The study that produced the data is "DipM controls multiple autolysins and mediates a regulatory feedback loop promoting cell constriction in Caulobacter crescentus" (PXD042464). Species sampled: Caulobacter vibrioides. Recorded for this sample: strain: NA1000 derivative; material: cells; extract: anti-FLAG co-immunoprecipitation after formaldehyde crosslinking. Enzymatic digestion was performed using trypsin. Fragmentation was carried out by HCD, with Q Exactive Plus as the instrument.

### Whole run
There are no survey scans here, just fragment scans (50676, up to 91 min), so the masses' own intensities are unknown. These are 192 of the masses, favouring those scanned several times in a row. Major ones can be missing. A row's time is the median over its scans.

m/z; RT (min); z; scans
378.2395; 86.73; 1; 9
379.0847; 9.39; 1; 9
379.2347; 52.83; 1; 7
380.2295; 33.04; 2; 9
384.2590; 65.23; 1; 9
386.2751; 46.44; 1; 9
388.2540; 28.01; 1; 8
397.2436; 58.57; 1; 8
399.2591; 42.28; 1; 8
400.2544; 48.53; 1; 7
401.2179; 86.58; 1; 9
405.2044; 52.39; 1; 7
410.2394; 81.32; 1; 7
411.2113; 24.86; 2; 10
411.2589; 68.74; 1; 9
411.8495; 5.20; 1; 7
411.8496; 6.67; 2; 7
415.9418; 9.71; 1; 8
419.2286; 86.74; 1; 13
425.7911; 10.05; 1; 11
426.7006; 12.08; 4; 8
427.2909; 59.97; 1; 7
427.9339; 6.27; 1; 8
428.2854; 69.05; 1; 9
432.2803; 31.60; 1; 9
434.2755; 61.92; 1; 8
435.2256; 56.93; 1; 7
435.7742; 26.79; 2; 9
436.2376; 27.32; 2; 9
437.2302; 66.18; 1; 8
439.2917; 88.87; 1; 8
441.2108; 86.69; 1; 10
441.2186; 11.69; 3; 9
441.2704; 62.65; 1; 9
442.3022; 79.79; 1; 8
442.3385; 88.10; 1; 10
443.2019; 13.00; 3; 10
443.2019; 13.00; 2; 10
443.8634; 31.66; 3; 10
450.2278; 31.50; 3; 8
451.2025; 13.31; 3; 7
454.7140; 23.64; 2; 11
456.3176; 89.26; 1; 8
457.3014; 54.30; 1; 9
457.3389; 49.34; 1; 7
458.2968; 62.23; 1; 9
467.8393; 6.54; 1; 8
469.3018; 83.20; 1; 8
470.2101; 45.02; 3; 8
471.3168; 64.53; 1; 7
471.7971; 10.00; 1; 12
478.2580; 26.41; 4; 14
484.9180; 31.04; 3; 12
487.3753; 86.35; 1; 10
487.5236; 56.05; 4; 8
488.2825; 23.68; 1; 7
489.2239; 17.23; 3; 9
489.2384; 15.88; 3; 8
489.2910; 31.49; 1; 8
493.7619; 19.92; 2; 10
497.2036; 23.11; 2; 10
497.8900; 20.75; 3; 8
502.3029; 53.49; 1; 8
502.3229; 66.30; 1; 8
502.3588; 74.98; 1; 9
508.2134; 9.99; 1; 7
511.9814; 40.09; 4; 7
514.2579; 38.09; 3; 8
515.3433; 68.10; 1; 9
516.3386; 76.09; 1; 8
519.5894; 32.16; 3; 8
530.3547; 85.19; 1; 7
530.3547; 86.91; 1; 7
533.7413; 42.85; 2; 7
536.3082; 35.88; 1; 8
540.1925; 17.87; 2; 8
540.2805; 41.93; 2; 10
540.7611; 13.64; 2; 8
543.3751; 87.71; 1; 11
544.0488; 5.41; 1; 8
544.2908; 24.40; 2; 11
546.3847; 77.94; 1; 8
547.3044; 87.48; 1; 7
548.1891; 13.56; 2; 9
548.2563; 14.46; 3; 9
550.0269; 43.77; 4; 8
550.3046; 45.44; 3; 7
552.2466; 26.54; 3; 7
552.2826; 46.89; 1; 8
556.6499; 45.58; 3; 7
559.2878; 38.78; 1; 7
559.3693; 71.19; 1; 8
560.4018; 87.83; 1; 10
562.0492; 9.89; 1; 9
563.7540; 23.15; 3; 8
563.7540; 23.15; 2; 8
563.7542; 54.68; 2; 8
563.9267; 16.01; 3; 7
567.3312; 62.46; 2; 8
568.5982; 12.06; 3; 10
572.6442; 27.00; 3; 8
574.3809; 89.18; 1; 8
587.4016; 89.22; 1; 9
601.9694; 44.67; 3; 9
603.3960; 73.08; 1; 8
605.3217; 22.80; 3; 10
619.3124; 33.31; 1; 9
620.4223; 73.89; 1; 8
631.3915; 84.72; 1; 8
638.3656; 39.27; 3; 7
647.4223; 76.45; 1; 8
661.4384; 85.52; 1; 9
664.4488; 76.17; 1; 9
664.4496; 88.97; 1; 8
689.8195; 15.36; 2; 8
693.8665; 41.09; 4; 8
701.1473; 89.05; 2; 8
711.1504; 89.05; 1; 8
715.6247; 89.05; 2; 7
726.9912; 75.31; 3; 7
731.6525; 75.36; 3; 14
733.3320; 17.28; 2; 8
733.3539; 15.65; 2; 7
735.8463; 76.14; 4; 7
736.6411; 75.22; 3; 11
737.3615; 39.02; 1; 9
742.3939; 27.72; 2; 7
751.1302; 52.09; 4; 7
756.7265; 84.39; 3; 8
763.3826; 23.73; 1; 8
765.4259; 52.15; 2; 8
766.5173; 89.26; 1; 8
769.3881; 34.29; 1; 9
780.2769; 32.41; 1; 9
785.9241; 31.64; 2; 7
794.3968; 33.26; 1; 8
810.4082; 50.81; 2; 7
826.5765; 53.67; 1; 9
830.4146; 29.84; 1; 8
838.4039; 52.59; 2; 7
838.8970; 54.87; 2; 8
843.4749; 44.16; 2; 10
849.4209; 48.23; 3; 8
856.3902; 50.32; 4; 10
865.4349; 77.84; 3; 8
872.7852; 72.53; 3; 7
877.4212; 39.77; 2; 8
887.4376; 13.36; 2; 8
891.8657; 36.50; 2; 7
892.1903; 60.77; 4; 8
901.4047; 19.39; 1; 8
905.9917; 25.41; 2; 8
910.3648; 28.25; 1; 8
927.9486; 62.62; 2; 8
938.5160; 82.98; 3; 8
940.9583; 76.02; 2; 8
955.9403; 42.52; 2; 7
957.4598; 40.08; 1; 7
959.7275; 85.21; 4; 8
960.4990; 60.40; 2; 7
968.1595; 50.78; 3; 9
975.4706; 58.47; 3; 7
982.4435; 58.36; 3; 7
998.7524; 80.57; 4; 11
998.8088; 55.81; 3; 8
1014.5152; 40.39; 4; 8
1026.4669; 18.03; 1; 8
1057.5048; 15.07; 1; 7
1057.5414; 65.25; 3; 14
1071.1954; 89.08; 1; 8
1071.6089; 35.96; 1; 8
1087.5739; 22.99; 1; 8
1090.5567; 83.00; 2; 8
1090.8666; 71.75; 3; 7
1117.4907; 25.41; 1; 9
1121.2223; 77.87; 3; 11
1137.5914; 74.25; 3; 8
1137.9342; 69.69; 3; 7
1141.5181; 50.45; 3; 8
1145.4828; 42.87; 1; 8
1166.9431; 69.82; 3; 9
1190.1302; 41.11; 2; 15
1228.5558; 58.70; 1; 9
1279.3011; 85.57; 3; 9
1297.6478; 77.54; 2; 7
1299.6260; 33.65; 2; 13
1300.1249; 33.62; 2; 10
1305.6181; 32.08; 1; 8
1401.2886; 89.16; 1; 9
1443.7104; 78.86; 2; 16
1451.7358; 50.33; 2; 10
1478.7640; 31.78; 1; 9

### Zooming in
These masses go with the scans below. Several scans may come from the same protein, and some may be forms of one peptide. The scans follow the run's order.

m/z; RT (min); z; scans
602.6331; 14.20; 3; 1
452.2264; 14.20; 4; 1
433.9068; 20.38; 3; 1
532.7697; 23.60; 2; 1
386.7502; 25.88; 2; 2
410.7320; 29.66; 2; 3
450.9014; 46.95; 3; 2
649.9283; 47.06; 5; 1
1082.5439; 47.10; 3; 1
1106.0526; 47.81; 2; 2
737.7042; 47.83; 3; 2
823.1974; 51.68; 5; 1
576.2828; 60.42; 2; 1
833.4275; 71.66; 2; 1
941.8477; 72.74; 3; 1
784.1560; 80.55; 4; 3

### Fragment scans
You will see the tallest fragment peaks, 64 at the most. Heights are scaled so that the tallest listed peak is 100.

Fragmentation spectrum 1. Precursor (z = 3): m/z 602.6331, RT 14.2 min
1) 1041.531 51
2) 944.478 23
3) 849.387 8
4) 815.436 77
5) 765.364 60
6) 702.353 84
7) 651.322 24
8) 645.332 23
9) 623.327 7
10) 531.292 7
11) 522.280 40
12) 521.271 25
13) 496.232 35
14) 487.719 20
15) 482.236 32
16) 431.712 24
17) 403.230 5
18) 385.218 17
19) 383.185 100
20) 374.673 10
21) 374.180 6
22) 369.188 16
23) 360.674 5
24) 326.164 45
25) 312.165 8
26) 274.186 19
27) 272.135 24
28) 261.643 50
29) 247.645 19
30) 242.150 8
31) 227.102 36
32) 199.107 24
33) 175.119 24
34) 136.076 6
Annotated peaks: y_1 +R at 175.119, y_2 +V at 274.186, y_3 +E at 403.230, y_4 +Q at 531.292, y_5 +N at 645.332, y_6 +G at 702.353, y_7 +L at 815.436, y_8 +E at 944.478, y_9 +P at 1041.531, y_9++ at 521.271, b_2 +RD at 272.135, b_3 +I at 385.218, b_4 +H at 522.280, b_4++ at 261.643, b_5 +E at 651.322, b_5++ at 326.164, b_6 +N at 765.364, b_6++ at 383.185, b_7++ +P at 431.712, b_8++ +E at 496.232, b_6-H2O++ at 374.180, b_6-NH3++ at 374.673, b_8-NH3++ at 487.719, a_5 at 623.327, int(PE-CO) at 199.107, int(PE) at 227.102
Potential peptides:
1. RDIHENPELGNQEVR - 99%
Source protein: N-acyl-L-amino acid amidohydrolase (CCNA_02540, A0A0H3C9C6)

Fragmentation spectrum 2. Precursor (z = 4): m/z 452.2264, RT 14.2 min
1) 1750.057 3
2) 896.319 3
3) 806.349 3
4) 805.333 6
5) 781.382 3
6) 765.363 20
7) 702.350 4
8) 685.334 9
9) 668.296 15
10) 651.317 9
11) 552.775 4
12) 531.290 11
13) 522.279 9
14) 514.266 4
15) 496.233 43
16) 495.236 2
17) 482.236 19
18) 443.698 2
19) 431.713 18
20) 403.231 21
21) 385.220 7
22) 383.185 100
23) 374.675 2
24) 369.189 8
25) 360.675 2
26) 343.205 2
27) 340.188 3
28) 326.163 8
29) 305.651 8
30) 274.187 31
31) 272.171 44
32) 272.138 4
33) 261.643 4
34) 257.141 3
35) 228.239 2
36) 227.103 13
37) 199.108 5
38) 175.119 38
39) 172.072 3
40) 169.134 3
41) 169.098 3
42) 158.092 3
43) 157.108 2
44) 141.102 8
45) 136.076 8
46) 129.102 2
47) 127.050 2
The same neutral mass as scan 1, at another charge and at about the same time. Recurring here: that scan's b_6++, b_7++, b_8++, y_1, y_2, y_3, y_4 and y_6.
Annotated peaks: y_1 +R at 175.119, y_2 +V at 274.187, y_3 +E at 403.231, y_4 +Q at 531.290, y_6 +GN at 702.350, b_2 +RD at 272.138, b_3 +I at 385.220, b_4 +H at 522.279, b_4++ at 261.643, b_5 +E at 651.317, b_5++ at 326.163, b_6 +N at 765.363, b_6++ at 383.185, b_7++ +P at 431.713, b_8++ +E at 496.233, b_9++ +L at 552.775, y_1-H2O at 157.108, y_1-NH3 at 158.092, y_4-NH3 at 514.266, y_4-H2O++ at 257.141, y_6-NH3 at 685.334, b_6-NH3++ at 374.675, int(GN) at 172.072, int(PE-CO) at 199.108, int(PE) at 227.103, int(PEL) at 340.188
Potential peptides:
1. RDIHENPELGNQEVR - 99%
Source protein: N-acyl-L-amino acid amidohydrolase (CCNA_02540, A0A0H3C9C6)

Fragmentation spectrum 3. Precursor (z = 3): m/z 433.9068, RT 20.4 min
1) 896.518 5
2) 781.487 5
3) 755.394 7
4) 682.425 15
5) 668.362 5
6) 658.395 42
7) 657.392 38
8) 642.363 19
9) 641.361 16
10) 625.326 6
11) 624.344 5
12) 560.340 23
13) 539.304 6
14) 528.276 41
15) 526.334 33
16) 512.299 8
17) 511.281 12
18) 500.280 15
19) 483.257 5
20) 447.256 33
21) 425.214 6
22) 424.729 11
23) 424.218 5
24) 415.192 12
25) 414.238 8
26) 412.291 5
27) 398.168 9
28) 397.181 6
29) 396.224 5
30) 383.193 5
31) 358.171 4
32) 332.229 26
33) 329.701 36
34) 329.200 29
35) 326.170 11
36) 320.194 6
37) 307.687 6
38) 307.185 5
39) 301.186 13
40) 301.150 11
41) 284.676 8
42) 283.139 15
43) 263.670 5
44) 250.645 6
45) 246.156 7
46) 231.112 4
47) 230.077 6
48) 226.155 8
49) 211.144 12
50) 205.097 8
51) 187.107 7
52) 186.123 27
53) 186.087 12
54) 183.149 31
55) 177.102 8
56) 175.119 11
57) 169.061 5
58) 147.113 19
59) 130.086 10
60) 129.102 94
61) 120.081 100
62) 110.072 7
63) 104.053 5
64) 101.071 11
Annotated peaks: y_1 +K at 147.113, y_3 +GP at 301.186, y_5 +PK at 526.334, y_5++ at 263.670, y_7 +GV at 682.425, y_8 +V at 781.487, y_9 +D at 896.518, b_2 +FG at 205.097, y_1-H2O at 129.102, y_1-NH3 at 130.086, y_2-H2O at 226.155, y_11-H2O++ at 539.304, a_2 at 177.102, immonium Q at 101.071, immonium F at 120.081
Potential peptides:
1. FGQADVGVPKGPK - 99%
Source protein: Membrane lipoprotein (CCNA_02406, A0A0H3CAD4)

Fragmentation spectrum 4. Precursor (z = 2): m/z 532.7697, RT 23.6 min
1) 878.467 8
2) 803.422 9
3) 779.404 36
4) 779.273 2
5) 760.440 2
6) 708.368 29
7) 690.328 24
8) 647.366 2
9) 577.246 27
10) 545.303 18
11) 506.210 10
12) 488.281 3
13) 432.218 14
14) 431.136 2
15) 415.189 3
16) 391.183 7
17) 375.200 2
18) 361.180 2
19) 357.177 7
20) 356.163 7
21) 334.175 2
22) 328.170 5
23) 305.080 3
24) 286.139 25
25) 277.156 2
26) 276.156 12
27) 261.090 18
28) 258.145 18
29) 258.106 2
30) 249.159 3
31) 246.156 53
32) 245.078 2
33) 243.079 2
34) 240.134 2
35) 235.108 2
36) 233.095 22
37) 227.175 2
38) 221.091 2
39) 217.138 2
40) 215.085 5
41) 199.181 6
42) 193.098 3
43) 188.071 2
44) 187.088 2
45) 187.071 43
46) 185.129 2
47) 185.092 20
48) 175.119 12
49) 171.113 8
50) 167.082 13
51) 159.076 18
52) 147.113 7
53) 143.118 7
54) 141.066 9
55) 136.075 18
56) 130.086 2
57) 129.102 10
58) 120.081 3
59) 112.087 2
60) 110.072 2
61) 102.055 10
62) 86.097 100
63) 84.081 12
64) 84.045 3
Annotated peaks: y_1 +R at 175.119, y_2 +A at 246.156, y_3 +D at 361.180, y_4 +A at 432.218, y_5 +I at 545.303, y_6 +Y at 708.368, y_7 +A at 779.404, y_8 +V at 878.467, b_2 +GE at 187.071, b_3 +V at 286.139, b_4 +A at 357.177, y_4-NH3 at 415.189, a_2 at 159.076, a_3 at 258.145, int(VA-CO) at 143.118, int(VA) at 171.113, int(IA) at 185.129, int(AY) at 235.108, int(YI-CO) at 249.159, int(ADA) at 258.106, int(YI) at 277.156, int(VAY) at 334.175, immonium E-H2O at 84.045, immonium L/I at 86.097, immonium E at 102.055, immonium R-NH3 at 112.087, immonium Y at 136.075
Potential peptides:
1. GEVAYIADAR - 90%
Source protein: Membrane lipoprotein (CCNA_02406, A0A0H3CAD4)
Probable second peptide in the scan: EMILADDEK [z=2] - y_1 at 147.113, b_2 at 261.090, y_2 at 276.156, y_3 at 391.183, y_4 at 506.210, y_5 at 577.246, y_6 at 690.328

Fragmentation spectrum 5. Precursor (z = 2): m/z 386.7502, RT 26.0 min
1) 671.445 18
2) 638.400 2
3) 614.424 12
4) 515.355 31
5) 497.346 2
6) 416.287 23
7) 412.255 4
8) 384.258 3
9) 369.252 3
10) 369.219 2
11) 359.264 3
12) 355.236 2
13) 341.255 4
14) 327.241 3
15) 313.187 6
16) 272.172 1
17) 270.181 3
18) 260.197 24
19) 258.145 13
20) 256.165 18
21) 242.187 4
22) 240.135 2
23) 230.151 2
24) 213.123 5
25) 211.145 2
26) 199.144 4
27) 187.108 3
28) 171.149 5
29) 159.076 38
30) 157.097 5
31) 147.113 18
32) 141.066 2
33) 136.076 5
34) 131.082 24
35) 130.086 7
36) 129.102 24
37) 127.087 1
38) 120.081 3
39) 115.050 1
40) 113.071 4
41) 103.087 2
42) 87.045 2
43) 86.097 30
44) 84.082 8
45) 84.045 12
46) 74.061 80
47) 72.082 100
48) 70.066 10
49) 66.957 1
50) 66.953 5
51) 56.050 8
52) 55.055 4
Annotated peaks: y_1 +K at 147.113, y_2 +L at 260.197, y_3 +V at 359.264, y_4 +G at 416.287, y_5 +V at 515.355, y_6 +V at 614.424, y_7 +G at 671.445, b_2 +TG at 159.076, b_3 +V at 258.145, y_1-H2O at 129.102, y_1-NH3 at 130.086, y_2-H2O at 242.187, y_3-H2O at 341.255, b_2-H2O at 141.066, b_3-H2O at 240.135, a_1 at 74.061, a_2 at 131.082, a_3 at 230.151, int(GV) at 157.097, int(VV-CO) at 171.149, int(VV) at 199.144, int(GVV) at 256.165, int(GVL) at 270.181, int(GVVG) at 313.187, int(VVGV) at 355.236, int(VGVL) at 369.252, immonium V at 72.082, immonium K-NH3 at 84.082, immonium L/I at 86.097
Potential peptides:
1. TGVVGVLK - 99%
Source protein: N-acyl-L-amino acid amidohydrolase (CCNA_02540, A0A0H3C9C6)

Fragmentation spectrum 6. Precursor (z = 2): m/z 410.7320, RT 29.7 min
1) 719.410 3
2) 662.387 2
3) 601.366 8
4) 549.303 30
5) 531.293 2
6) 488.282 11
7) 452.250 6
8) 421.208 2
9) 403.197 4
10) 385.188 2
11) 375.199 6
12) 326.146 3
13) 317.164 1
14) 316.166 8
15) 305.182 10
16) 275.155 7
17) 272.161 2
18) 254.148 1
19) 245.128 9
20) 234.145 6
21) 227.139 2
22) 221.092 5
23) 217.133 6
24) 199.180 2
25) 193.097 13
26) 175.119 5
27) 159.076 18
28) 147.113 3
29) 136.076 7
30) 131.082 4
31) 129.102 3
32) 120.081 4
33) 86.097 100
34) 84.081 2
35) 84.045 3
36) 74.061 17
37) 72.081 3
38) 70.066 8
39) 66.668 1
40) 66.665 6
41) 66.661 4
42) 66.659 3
Annotated peaks: y_1 +K at 147.113, y_2 +S at 234.145, y_3 +A at 305.182, y_4 +F at 452.250, y_5 +P at 549.303, y_5++ at 275.155, y_6 +L at 662.387, y_7 +G at 719.410, b_2 +TG at 159.076, b_3 +L at 272.161, y_1-H2O at 129.102, y_5-H2O at 531.293, b_3-H2O at 254.148, a_1 at 74.061, a_2 at 131.082, int(PF-CO) at 217.133, int(PF) at 245.128, int(PFA) at 316.166, int(PFAS) at 403.197, immonium P at 70.066, immonium K-NH3 at 84.081, immonium L/I at 86.097, immonium F at 120.081
Potential peptides:
1. TGLPFASK - 99%
Source protein: N-acyl-L-amino acid amidohydrolase (CCNA_02540, A0A0H3C9C6)

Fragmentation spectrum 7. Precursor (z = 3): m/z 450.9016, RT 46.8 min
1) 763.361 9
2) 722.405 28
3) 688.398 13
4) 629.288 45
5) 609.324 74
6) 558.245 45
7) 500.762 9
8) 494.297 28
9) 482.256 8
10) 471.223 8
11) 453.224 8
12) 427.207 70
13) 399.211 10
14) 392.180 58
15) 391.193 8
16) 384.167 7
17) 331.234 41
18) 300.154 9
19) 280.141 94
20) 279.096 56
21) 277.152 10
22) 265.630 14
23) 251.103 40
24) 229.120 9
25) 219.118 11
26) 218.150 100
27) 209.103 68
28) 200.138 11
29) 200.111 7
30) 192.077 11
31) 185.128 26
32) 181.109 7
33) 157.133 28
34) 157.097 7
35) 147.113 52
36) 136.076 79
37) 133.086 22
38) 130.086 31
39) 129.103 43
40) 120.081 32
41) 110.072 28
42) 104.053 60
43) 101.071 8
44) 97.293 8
Annotated peaks: y_1 +K at 147.113, y_2 +A at 218.150, y_3 +L at 331.234, y_4 +Y at 494.297, y_5 +D at 609.324, y_6 +L at 722.405, b_2 +AH at 209.103, b_3 +A at 280.141, b_4 +F at 427.207, b_5 +M at 558.245, b_6 +A at 629.288, y_1-H2O at 129.103, y_1-NH3 at 130.086, y_2-H2O at 200.138, a_2 at 181.109, a_4 at 399.211, int(AL-CO) at 157.133, int(AL) at 185.128, int(LD) at 229.120, int(DY-CO) at 251.103, int(DY) at 279.096, int(ALD) at 300.154, int(LDY) at 392.180, immonium M at 104.053, immonium H at 110.072, immonium F at 120.081, immonium Y at 136.076
Potential peptides:
1. AHAFMALDYLAK - 99%
Source protein: N-acyl-L-amino acid amidohydrolase (CCNA_02540, A0A0H3C9C6)

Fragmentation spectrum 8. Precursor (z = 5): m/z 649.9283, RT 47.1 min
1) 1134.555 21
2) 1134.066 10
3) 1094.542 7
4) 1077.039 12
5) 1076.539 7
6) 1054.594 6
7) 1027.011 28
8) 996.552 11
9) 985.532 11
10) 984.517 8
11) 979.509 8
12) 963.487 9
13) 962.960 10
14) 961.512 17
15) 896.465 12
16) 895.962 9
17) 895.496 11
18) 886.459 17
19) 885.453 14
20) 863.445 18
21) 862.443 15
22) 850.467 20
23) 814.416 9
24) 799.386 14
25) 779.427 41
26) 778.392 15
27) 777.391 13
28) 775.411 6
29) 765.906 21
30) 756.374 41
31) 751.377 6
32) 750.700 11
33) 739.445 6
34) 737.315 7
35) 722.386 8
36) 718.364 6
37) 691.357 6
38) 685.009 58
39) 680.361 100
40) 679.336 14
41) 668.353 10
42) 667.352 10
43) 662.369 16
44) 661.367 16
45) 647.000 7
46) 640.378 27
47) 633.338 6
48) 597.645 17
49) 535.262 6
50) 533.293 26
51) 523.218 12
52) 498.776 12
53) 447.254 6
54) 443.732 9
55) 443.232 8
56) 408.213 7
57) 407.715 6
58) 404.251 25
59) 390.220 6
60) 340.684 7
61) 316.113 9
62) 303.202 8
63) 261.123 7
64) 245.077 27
Annotated peaks: y_3 +GVK at 303.202, y_4 +T at 404.251, y_5 +E at 533.293, y_6 +F at 680.361, y_6++ at 340.684, y_7 +V at 779.427, y_7++ at 390.220, y_8 +A at 850.467, y_9 +E at 979.509, y_10 +D at 1094.542, y_20+++ at 750.700, b_9 at 996.552, b_9++ at 498.776, b_13++ at 722.386, b_14++ +S at 765.906, b_16++ +PY at 895.962, b_16+++ at 597.645, b_18++ +FD at 1027.011, b_18+++ at 685.009, b_19++ +V at 1076.539, b_20++ +D at 1134.066, b_20+++ at 756.374, b_21+++ +E at 799.386, int(DE) at 245.077, int(PY) at 261.123, int(DEA) at 316.113, int(PYFD) at 523.218, int(PVNHS) at 535.262, int(PYFDVD) at 737.315, b_16++ 13C at 896.465, b_19++ 13C at 1077.039
Potential peptides:
1. KADVPRETVPVNHSPYFDVDEAVFETGVK - 99%
Source protein: N-acyl-L-amino acid amidohydrolase (CCNA_02540, A0A0H3C9C6)

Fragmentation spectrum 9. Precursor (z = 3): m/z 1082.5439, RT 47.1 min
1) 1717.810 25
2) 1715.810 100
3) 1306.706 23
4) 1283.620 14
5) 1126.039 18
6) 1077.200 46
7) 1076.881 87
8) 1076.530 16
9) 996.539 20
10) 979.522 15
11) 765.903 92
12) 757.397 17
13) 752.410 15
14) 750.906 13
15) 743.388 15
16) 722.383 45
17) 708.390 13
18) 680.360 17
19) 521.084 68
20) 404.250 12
Same neutral mass as scan 8, in a different charge state and at about the same time. Shared peaks include scan 8's b_9, b_13++, b_14++, b_19++, y_4, y_6 and y_9.
Annotated peaks: y_4 at 404.250, y_6 +FE at 680.360, y_9 +EAV at 979.522, y_15 at 1715.810, b_9 at 996.539, b_12 +PVN at 1306.706, b_13++ +H at 722.383, b_14++ +S at 765.903, b_19++ at 1076.530, b_23++ at 1283.620, b_14-NH3++ at 757.397, parent-NH3+++ at 1076.881
Potential peptides:
1. KADVPRETVPVNHSPYFDVDEAVFETGVK - 90%
Source protein: N-acyl-L-amino acid amidohydrolase (CCNA_02540, A0A0H3C9C6)

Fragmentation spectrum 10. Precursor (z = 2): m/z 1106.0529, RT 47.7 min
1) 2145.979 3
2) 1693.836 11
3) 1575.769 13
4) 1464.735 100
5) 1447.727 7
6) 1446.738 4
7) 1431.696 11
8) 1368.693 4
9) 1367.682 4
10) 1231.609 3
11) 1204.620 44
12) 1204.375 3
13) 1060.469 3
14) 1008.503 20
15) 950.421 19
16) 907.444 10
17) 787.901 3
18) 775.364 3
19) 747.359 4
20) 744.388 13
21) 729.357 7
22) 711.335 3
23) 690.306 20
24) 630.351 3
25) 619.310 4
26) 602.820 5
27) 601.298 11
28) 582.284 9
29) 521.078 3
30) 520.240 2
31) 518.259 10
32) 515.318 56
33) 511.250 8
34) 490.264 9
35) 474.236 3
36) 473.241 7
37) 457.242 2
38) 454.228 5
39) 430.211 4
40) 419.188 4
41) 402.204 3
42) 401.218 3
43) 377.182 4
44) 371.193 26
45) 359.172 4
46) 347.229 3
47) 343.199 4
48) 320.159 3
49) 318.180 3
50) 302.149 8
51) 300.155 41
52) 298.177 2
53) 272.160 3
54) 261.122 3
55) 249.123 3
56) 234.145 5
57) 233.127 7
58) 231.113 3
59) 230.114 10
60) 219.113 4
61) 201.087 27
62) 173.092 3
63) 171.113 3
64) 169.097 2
Annotated peaks: y_2 +SK at 234.145, y_3 +L at 347.229, y_5 +PA at 515.318, y_6 +D at 630.351, y_7 +N at 744.388, y_8 +Y at 907.444, y_9 +T at 1008.503, y_11 +PV at 1204.620, y_11++ at 602.820, y_12 +Y at 1367.682, y_13 +P at 1464.735, y_15 +TQ at 1693.836, b_2 +AE at 201.087, b_3 +V at 300.155, b_4 +A at 371.193, b_5 +F at 518.259, b_6 +T at 619.310, b_7 +Q at 747.359, y_13-H2O at 1446.738, y_14-NH3 at 1575.769, y_14-H2O++ at 787.901, b_6-H2O at 601.298, b_7-H2O at 729.357, a_2 at 173.092, a_3 at 272.160, a_4 at 343.199, a_5 at 490.264, int(PA) at 169.097, int(VA) at 171.113, int(AF) at 219.113, int(TQ) at 230.114, int(FT-H2O) at 231.113, int(PY-CO) at 233.127, int(FT) at 249.123, int(PY) at 261.122, int(PVT) at 298.177, int(AFT-H2O) at 302.149, int(VAF) at 318.180, int(AFT) at 320.159, int(FTQ-H2O) at 359.172, int(FTQ) at 377.182, int(PYPV) at 457.242, int(FTQP) at 474.236, int(PVTYND) at 690.306, y_12 13C at 1368.693
Potential peptides:
1. AEVAFTQPYPVTYNDPALSK - 99%
Source protein: N-acyl-L-amino acid amidohydrolase (CCNA_02540, A0A0H3C9C6)

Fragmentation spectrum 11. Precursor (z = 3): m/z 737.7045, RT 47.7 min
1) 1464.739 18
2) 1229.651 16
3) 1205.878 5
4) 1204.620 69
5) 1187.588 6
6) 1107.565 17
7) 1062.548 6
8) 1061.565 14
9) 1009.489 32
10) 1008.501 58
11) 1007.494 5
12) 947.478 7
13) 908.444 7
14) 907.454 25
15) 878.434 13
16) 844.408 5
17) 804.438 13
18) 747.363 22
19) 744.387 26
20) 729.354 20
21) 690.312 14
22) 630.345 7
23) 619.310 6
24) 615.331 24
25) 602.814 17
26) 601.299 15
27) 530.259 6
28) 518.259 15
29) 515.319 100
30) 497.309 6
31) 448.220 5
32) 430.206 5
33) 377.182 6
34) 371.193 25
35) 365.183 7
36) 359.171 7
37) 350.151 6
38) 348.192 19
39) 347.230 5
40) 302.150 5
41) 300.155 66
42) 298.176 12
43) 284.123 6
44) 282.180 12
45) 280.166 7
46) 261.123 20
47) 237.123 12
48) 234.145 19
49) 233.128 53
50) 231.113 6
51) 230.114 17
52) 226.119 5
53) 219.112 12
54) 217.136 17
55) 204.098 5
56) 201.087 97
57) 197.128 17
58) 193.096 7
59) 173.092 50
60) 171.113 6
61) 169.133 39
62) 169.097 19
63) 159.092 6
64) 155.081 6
Same neutral mass as scan 10, at another charge and at about the same time. Shared peaks include scan 10's y_5, y_6, y_7, y_8, y_9, y_11, y_11++ and y_13.
Annotated peaks: y_2 +SK at 234.145, y_3 +L at 347.230, y_5 +PA at 515.319, y_6 +D at 630.345, y_7 +N at 744.387, y_8 +Y at 907.454, y_9 +T at 1008.501, y_10 +V at 1107.565, y_11 +P at 1204.620, y_11++ at 602.814, y_13 +PY at 1464.739, b_2 +AE at 201.087, b_3 +V at 300.155, b_4 +A at 371.193, b_5 +F at 518.259, b_6 +T at 619.310, b_7 +Q at 747.363, b_8 +P at 844.408, b_9 +Y at 1007.494, y_5-H2O at 497.309, y_11-NH3 at 1187.588, y_17-H2O++ at 947.478, b_6-H2O at 601.299, b_7-H2O at 729.354, a_2 at 173.092, int(PA) at 169.097, int(PV-CO) at 169.133, int(VA) at 171.113, int(PV) at 197.128, int(AF) at 219.112, int(QP) at 226.119, int(TQ) at 230.114, int(PY-CO) at 233.128, int(PY) at 261.123, int(PVT-H2O) at 280.166, int(PAL) at 282.180, int(DPA) at 284.123, int(PVT) at 298.176, int(FTQ-H2O) at 359.171, int(FTQ) at 377.182, int(AFTQ) at 448.220, int(PVTYND) at 690.312
Potential peptides:
1. AEVAFTQPYPVTYNDPALSK - 99%
Source protein: N-acyl-L-amino acid amidohydrolase (CCNA_02540, A0A0H3C9C6)

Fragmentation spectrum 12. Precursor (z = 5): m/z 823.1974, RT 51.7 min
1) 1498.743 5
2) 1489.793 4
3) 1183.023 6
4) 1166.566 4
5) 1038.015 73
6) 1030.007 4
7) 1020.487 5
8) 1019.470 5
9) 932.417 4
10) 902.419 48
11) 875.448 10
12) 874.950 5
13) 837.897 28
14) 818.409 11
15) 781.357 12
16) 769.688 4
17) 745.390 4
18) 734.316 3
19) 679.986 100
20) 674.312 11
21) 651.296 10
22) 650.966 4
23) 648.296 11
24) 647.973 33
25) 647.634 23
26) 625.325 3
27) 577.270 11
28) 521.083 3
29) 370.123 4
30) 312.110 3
Annotated peaks: y_13++ at 781.357, y_14++ +L at 837.897, y_15++ +E at 902.419, y_16+++ +H at 647.634, y_17++ +P at 1019.470, y_17+++ at 679.986, y_20+++ +PGD at 769.688, b_15 at 1498.743, b_16++ +H at 818.409, b_17++ +I at 874.950, b_21++ at 1038.015, y_16+++ 13C at 647.973
Potential peptides:
1. DGALDNPKVDAVFGVHIGPGDPHELNYRPEGFYASSDR - 60%
2. something unlisted - 40%
Source protein: N-acyl-L-amino acid amidohydrolase (CCNA_02540, A0A0H3C9C6), if the peptide is right

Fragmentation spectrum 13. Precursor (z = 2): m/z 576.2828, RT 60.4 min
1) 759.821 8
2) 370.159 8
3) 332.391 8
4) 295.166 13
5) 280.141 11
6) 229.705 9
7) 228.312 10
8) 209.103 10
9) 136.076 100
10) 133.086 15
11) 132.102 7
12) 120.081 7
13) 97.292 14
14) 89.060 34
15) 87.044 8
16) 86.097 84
Compared with scan 7, this peptide measures about 199.13 Da lighter. Recurring here: scan 7's b_2 and b_3. Shifted by that mass: that scan's y_3 to 132.102 (y_1 here), y_4 to 295.166 (y_2 here).
Annotated peaks: y_1 +L at 132.102, y_2 +Y at 295.166, b_2 +AH at 209.103, b_3 +A at 280.141, immonium L/I at 86.097, immonium F at 120.081, immonium Y at 136.076
Potential peptides:
1. AHAFMALDYL - 60%
2. something unlisted - 40%
Source protein: N-acyl-L-amino acid amidohydrolase (CCNA_02540, A0A0H3C9C6), if the peptide is right

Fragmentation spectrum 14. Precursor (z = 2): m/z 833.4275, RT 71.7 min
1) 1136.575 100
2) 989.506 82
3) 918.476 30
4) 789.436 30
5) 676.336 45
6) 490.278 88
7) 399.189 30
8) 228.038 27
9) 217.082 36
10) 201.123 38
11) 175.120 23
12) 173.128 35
Annotated peaks: y_1 +R at 175.120, y_4 +PAF at 490.278, y_6 +GE at 676.336, y_7 +L at 789.436, y_8 +E at 918.476, y_9 +A at 989.506, y_10 +F at 1136.575, b_2 +SI at 201.123, b_4-H2O at 399.189, a_2 at 173.128, int(SE) at 217.082
Potential peptides:
1. SISEIFAELGEPAFR - 99%
Source protein: Shikimate kinase (aroK, B8H331)

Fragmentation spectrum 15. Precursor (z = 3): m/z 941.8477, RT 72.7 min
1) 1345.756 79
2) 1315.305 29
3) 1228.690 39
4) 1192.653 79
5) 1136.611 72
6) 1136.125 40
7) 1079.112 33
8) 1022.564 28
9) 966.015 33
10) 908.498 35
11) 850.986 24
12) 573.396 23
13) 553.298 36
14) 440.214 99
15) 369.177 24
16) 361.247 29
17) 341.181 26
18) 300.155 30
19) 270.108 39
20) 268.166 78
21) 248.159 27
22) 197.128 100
Annotated peaks: y_2 +TK at 248.159, y_3 +I at 361.247, y_5 +LV at 573.396, y_8 +GYD at 908.498, y_12 at 1345.756, y_21++ at 1136.125, y_22++ +L at 1192.653, b_3 +GDP at 270.108, b_4 +V at 369.177, b_5 +A at 440.214, b_6 +L at 553.298, a_4 at 341.181, int(PV) at 197.128, int(PVA) at 268.166, int(ALD) at 300.155
Potential peptides:
1. GDPVALDLLDDAAVLPSRPGYDLVITK - 90%
Source protein: Thiamine-monophosphate kinase (thiL, Q9A8J2)

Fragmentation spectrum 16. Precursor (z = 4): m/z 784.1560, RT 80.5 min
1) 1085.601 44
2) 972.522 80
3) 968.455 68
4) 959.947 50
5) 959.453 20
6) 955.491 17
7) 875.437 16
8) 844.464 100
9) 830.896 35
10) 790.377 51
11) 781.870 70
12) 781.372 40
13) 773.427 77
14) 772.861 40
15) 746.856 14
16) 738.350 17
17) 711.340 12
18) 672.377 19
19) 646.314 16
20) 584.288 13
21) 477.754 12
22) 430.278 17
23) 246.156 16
Annotated peaks: y_2 +AR at 246.156, y_4 +IA at 430.278, y_6 +NQ at 672.377, y_7 +T at 773.427, y_8 +A at 844.464, y_9 +Q at 972.522, y_10 +I at 1085.601, b_13++ at 711.340, b_14++ +A at 746.856, b_15++ +S at 790.377, b_17++ +VA at 875.437, b_19++ +AD at 968.455, y_9-NH3 at 955.491, y_9-H2O++ at 477.754, b_14-NH3++ at 738.350, b_15-H2O++ at 781.372, b_15-NH3++ at 781.870, b_16-H2O++ at 830.896, b_19-H2O++ at 959.453, b_19-NH3++ at 959.947
Potential peptides:
1. QTHGARPWAGIDMASVAADIIQATNQIAAR - 90%
Source protein: N-acyl-L-amino acid amidohydrolase (CCNA_02540, A0A0H3C9C6)

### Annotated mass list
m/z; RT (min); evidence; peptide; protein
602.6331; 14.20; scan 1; RDIHENPELGNQEVR; N-acyl-L-amino acid amidohydrolase (A0A0H3C9C6)
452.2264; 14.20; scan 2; RDIHENPELGNQEVR; N-acyl-L-amino acid amidohydrolase (A0A0H3C9C6)
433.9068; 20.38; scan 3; FGQADVGVPKGPK; Membrane lipoprotein (A0A0H3CAD4)
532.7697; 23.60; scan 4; GEVAYIADAR; Membrane lipoprotein (A0A0H3CAD4)
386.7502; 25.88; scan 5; TGVVGVLK; N-acyl-L-amino acid amidohydrolase (A0A0H3C9C6)
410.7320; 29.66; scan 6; TGLPFASK; N-acyl-L-amino acid amidohydrolase (A0A0H3C9C6)
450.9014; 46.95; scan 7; AHAFMALDYLAK; N-acyl-L-amino acid amidohydrolase (A0A0H3C9C6)
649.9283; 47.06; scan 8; KADVPRETVPVNHSPYFDVDEAVFETGVK; N-acyl-L-amino acid amidohydrolase (A0A0H3C9C6)
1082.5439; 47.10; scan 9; KADVPRETVPVNHSPYFDVDEAVFETGVK; N-acyl-L-amino acid amidohydrolase (A0A0H3C9C6)
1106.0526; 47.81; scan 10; AEVAFTQPYPVTYNDPALSK; N-acyl-L-amino acid amidohydrolase (A0A0H3C9C6)
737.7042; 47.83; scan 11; AEVAFTQPYPVTYNDPALSK; N-acyl-L-amino acid amidohydrolase (A0A0H3C9C6)
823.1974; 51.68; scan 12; DGALDNPKVDAVFGVHIGPGDPHELNYRPEGFYASSDR (uncertain); N-acyl-L-amino acid amidohydrolase (A0A0H3C9C6), if the peptide is right
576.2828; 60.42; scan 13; AHAFMALDYL (uncertain); N-acyl-L-amino acid amidohydrolase (A0A0H3C9C6), if the peptide is right
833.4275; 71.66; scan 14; SISEIFAELGEPAFR; aroK
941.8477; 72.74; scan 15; GDPVALDLLDDAAVLPSRPGYDLVITK; thiL
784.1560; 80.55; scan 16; QTHGARPWAGIDMASVAADIIQATNQIAAR; N-acyl-L-amino acid amidohydrolase (A0A0H3C9C6)

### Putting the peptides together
- Scans 1, 2, 5, 6, 7, 8, 9, 10, 11 and 16: 7 peptides of N-acyl-L-amino acid amidohydrolase (CCNA_02540, A0A0H3C9C6). These scans cover residues 45-59, 82-89, 112-119, 233-262, 327-346 and 391-431 of its 432 residues. Scans 12 and 13 may belong here too.
- Scans 3 and 4: 2 peptides of Membrane lipoprotein (CCNA_02406, A0A0H3CAD4). These scans cover residues 43-55 and 83-92 of its 216 residues.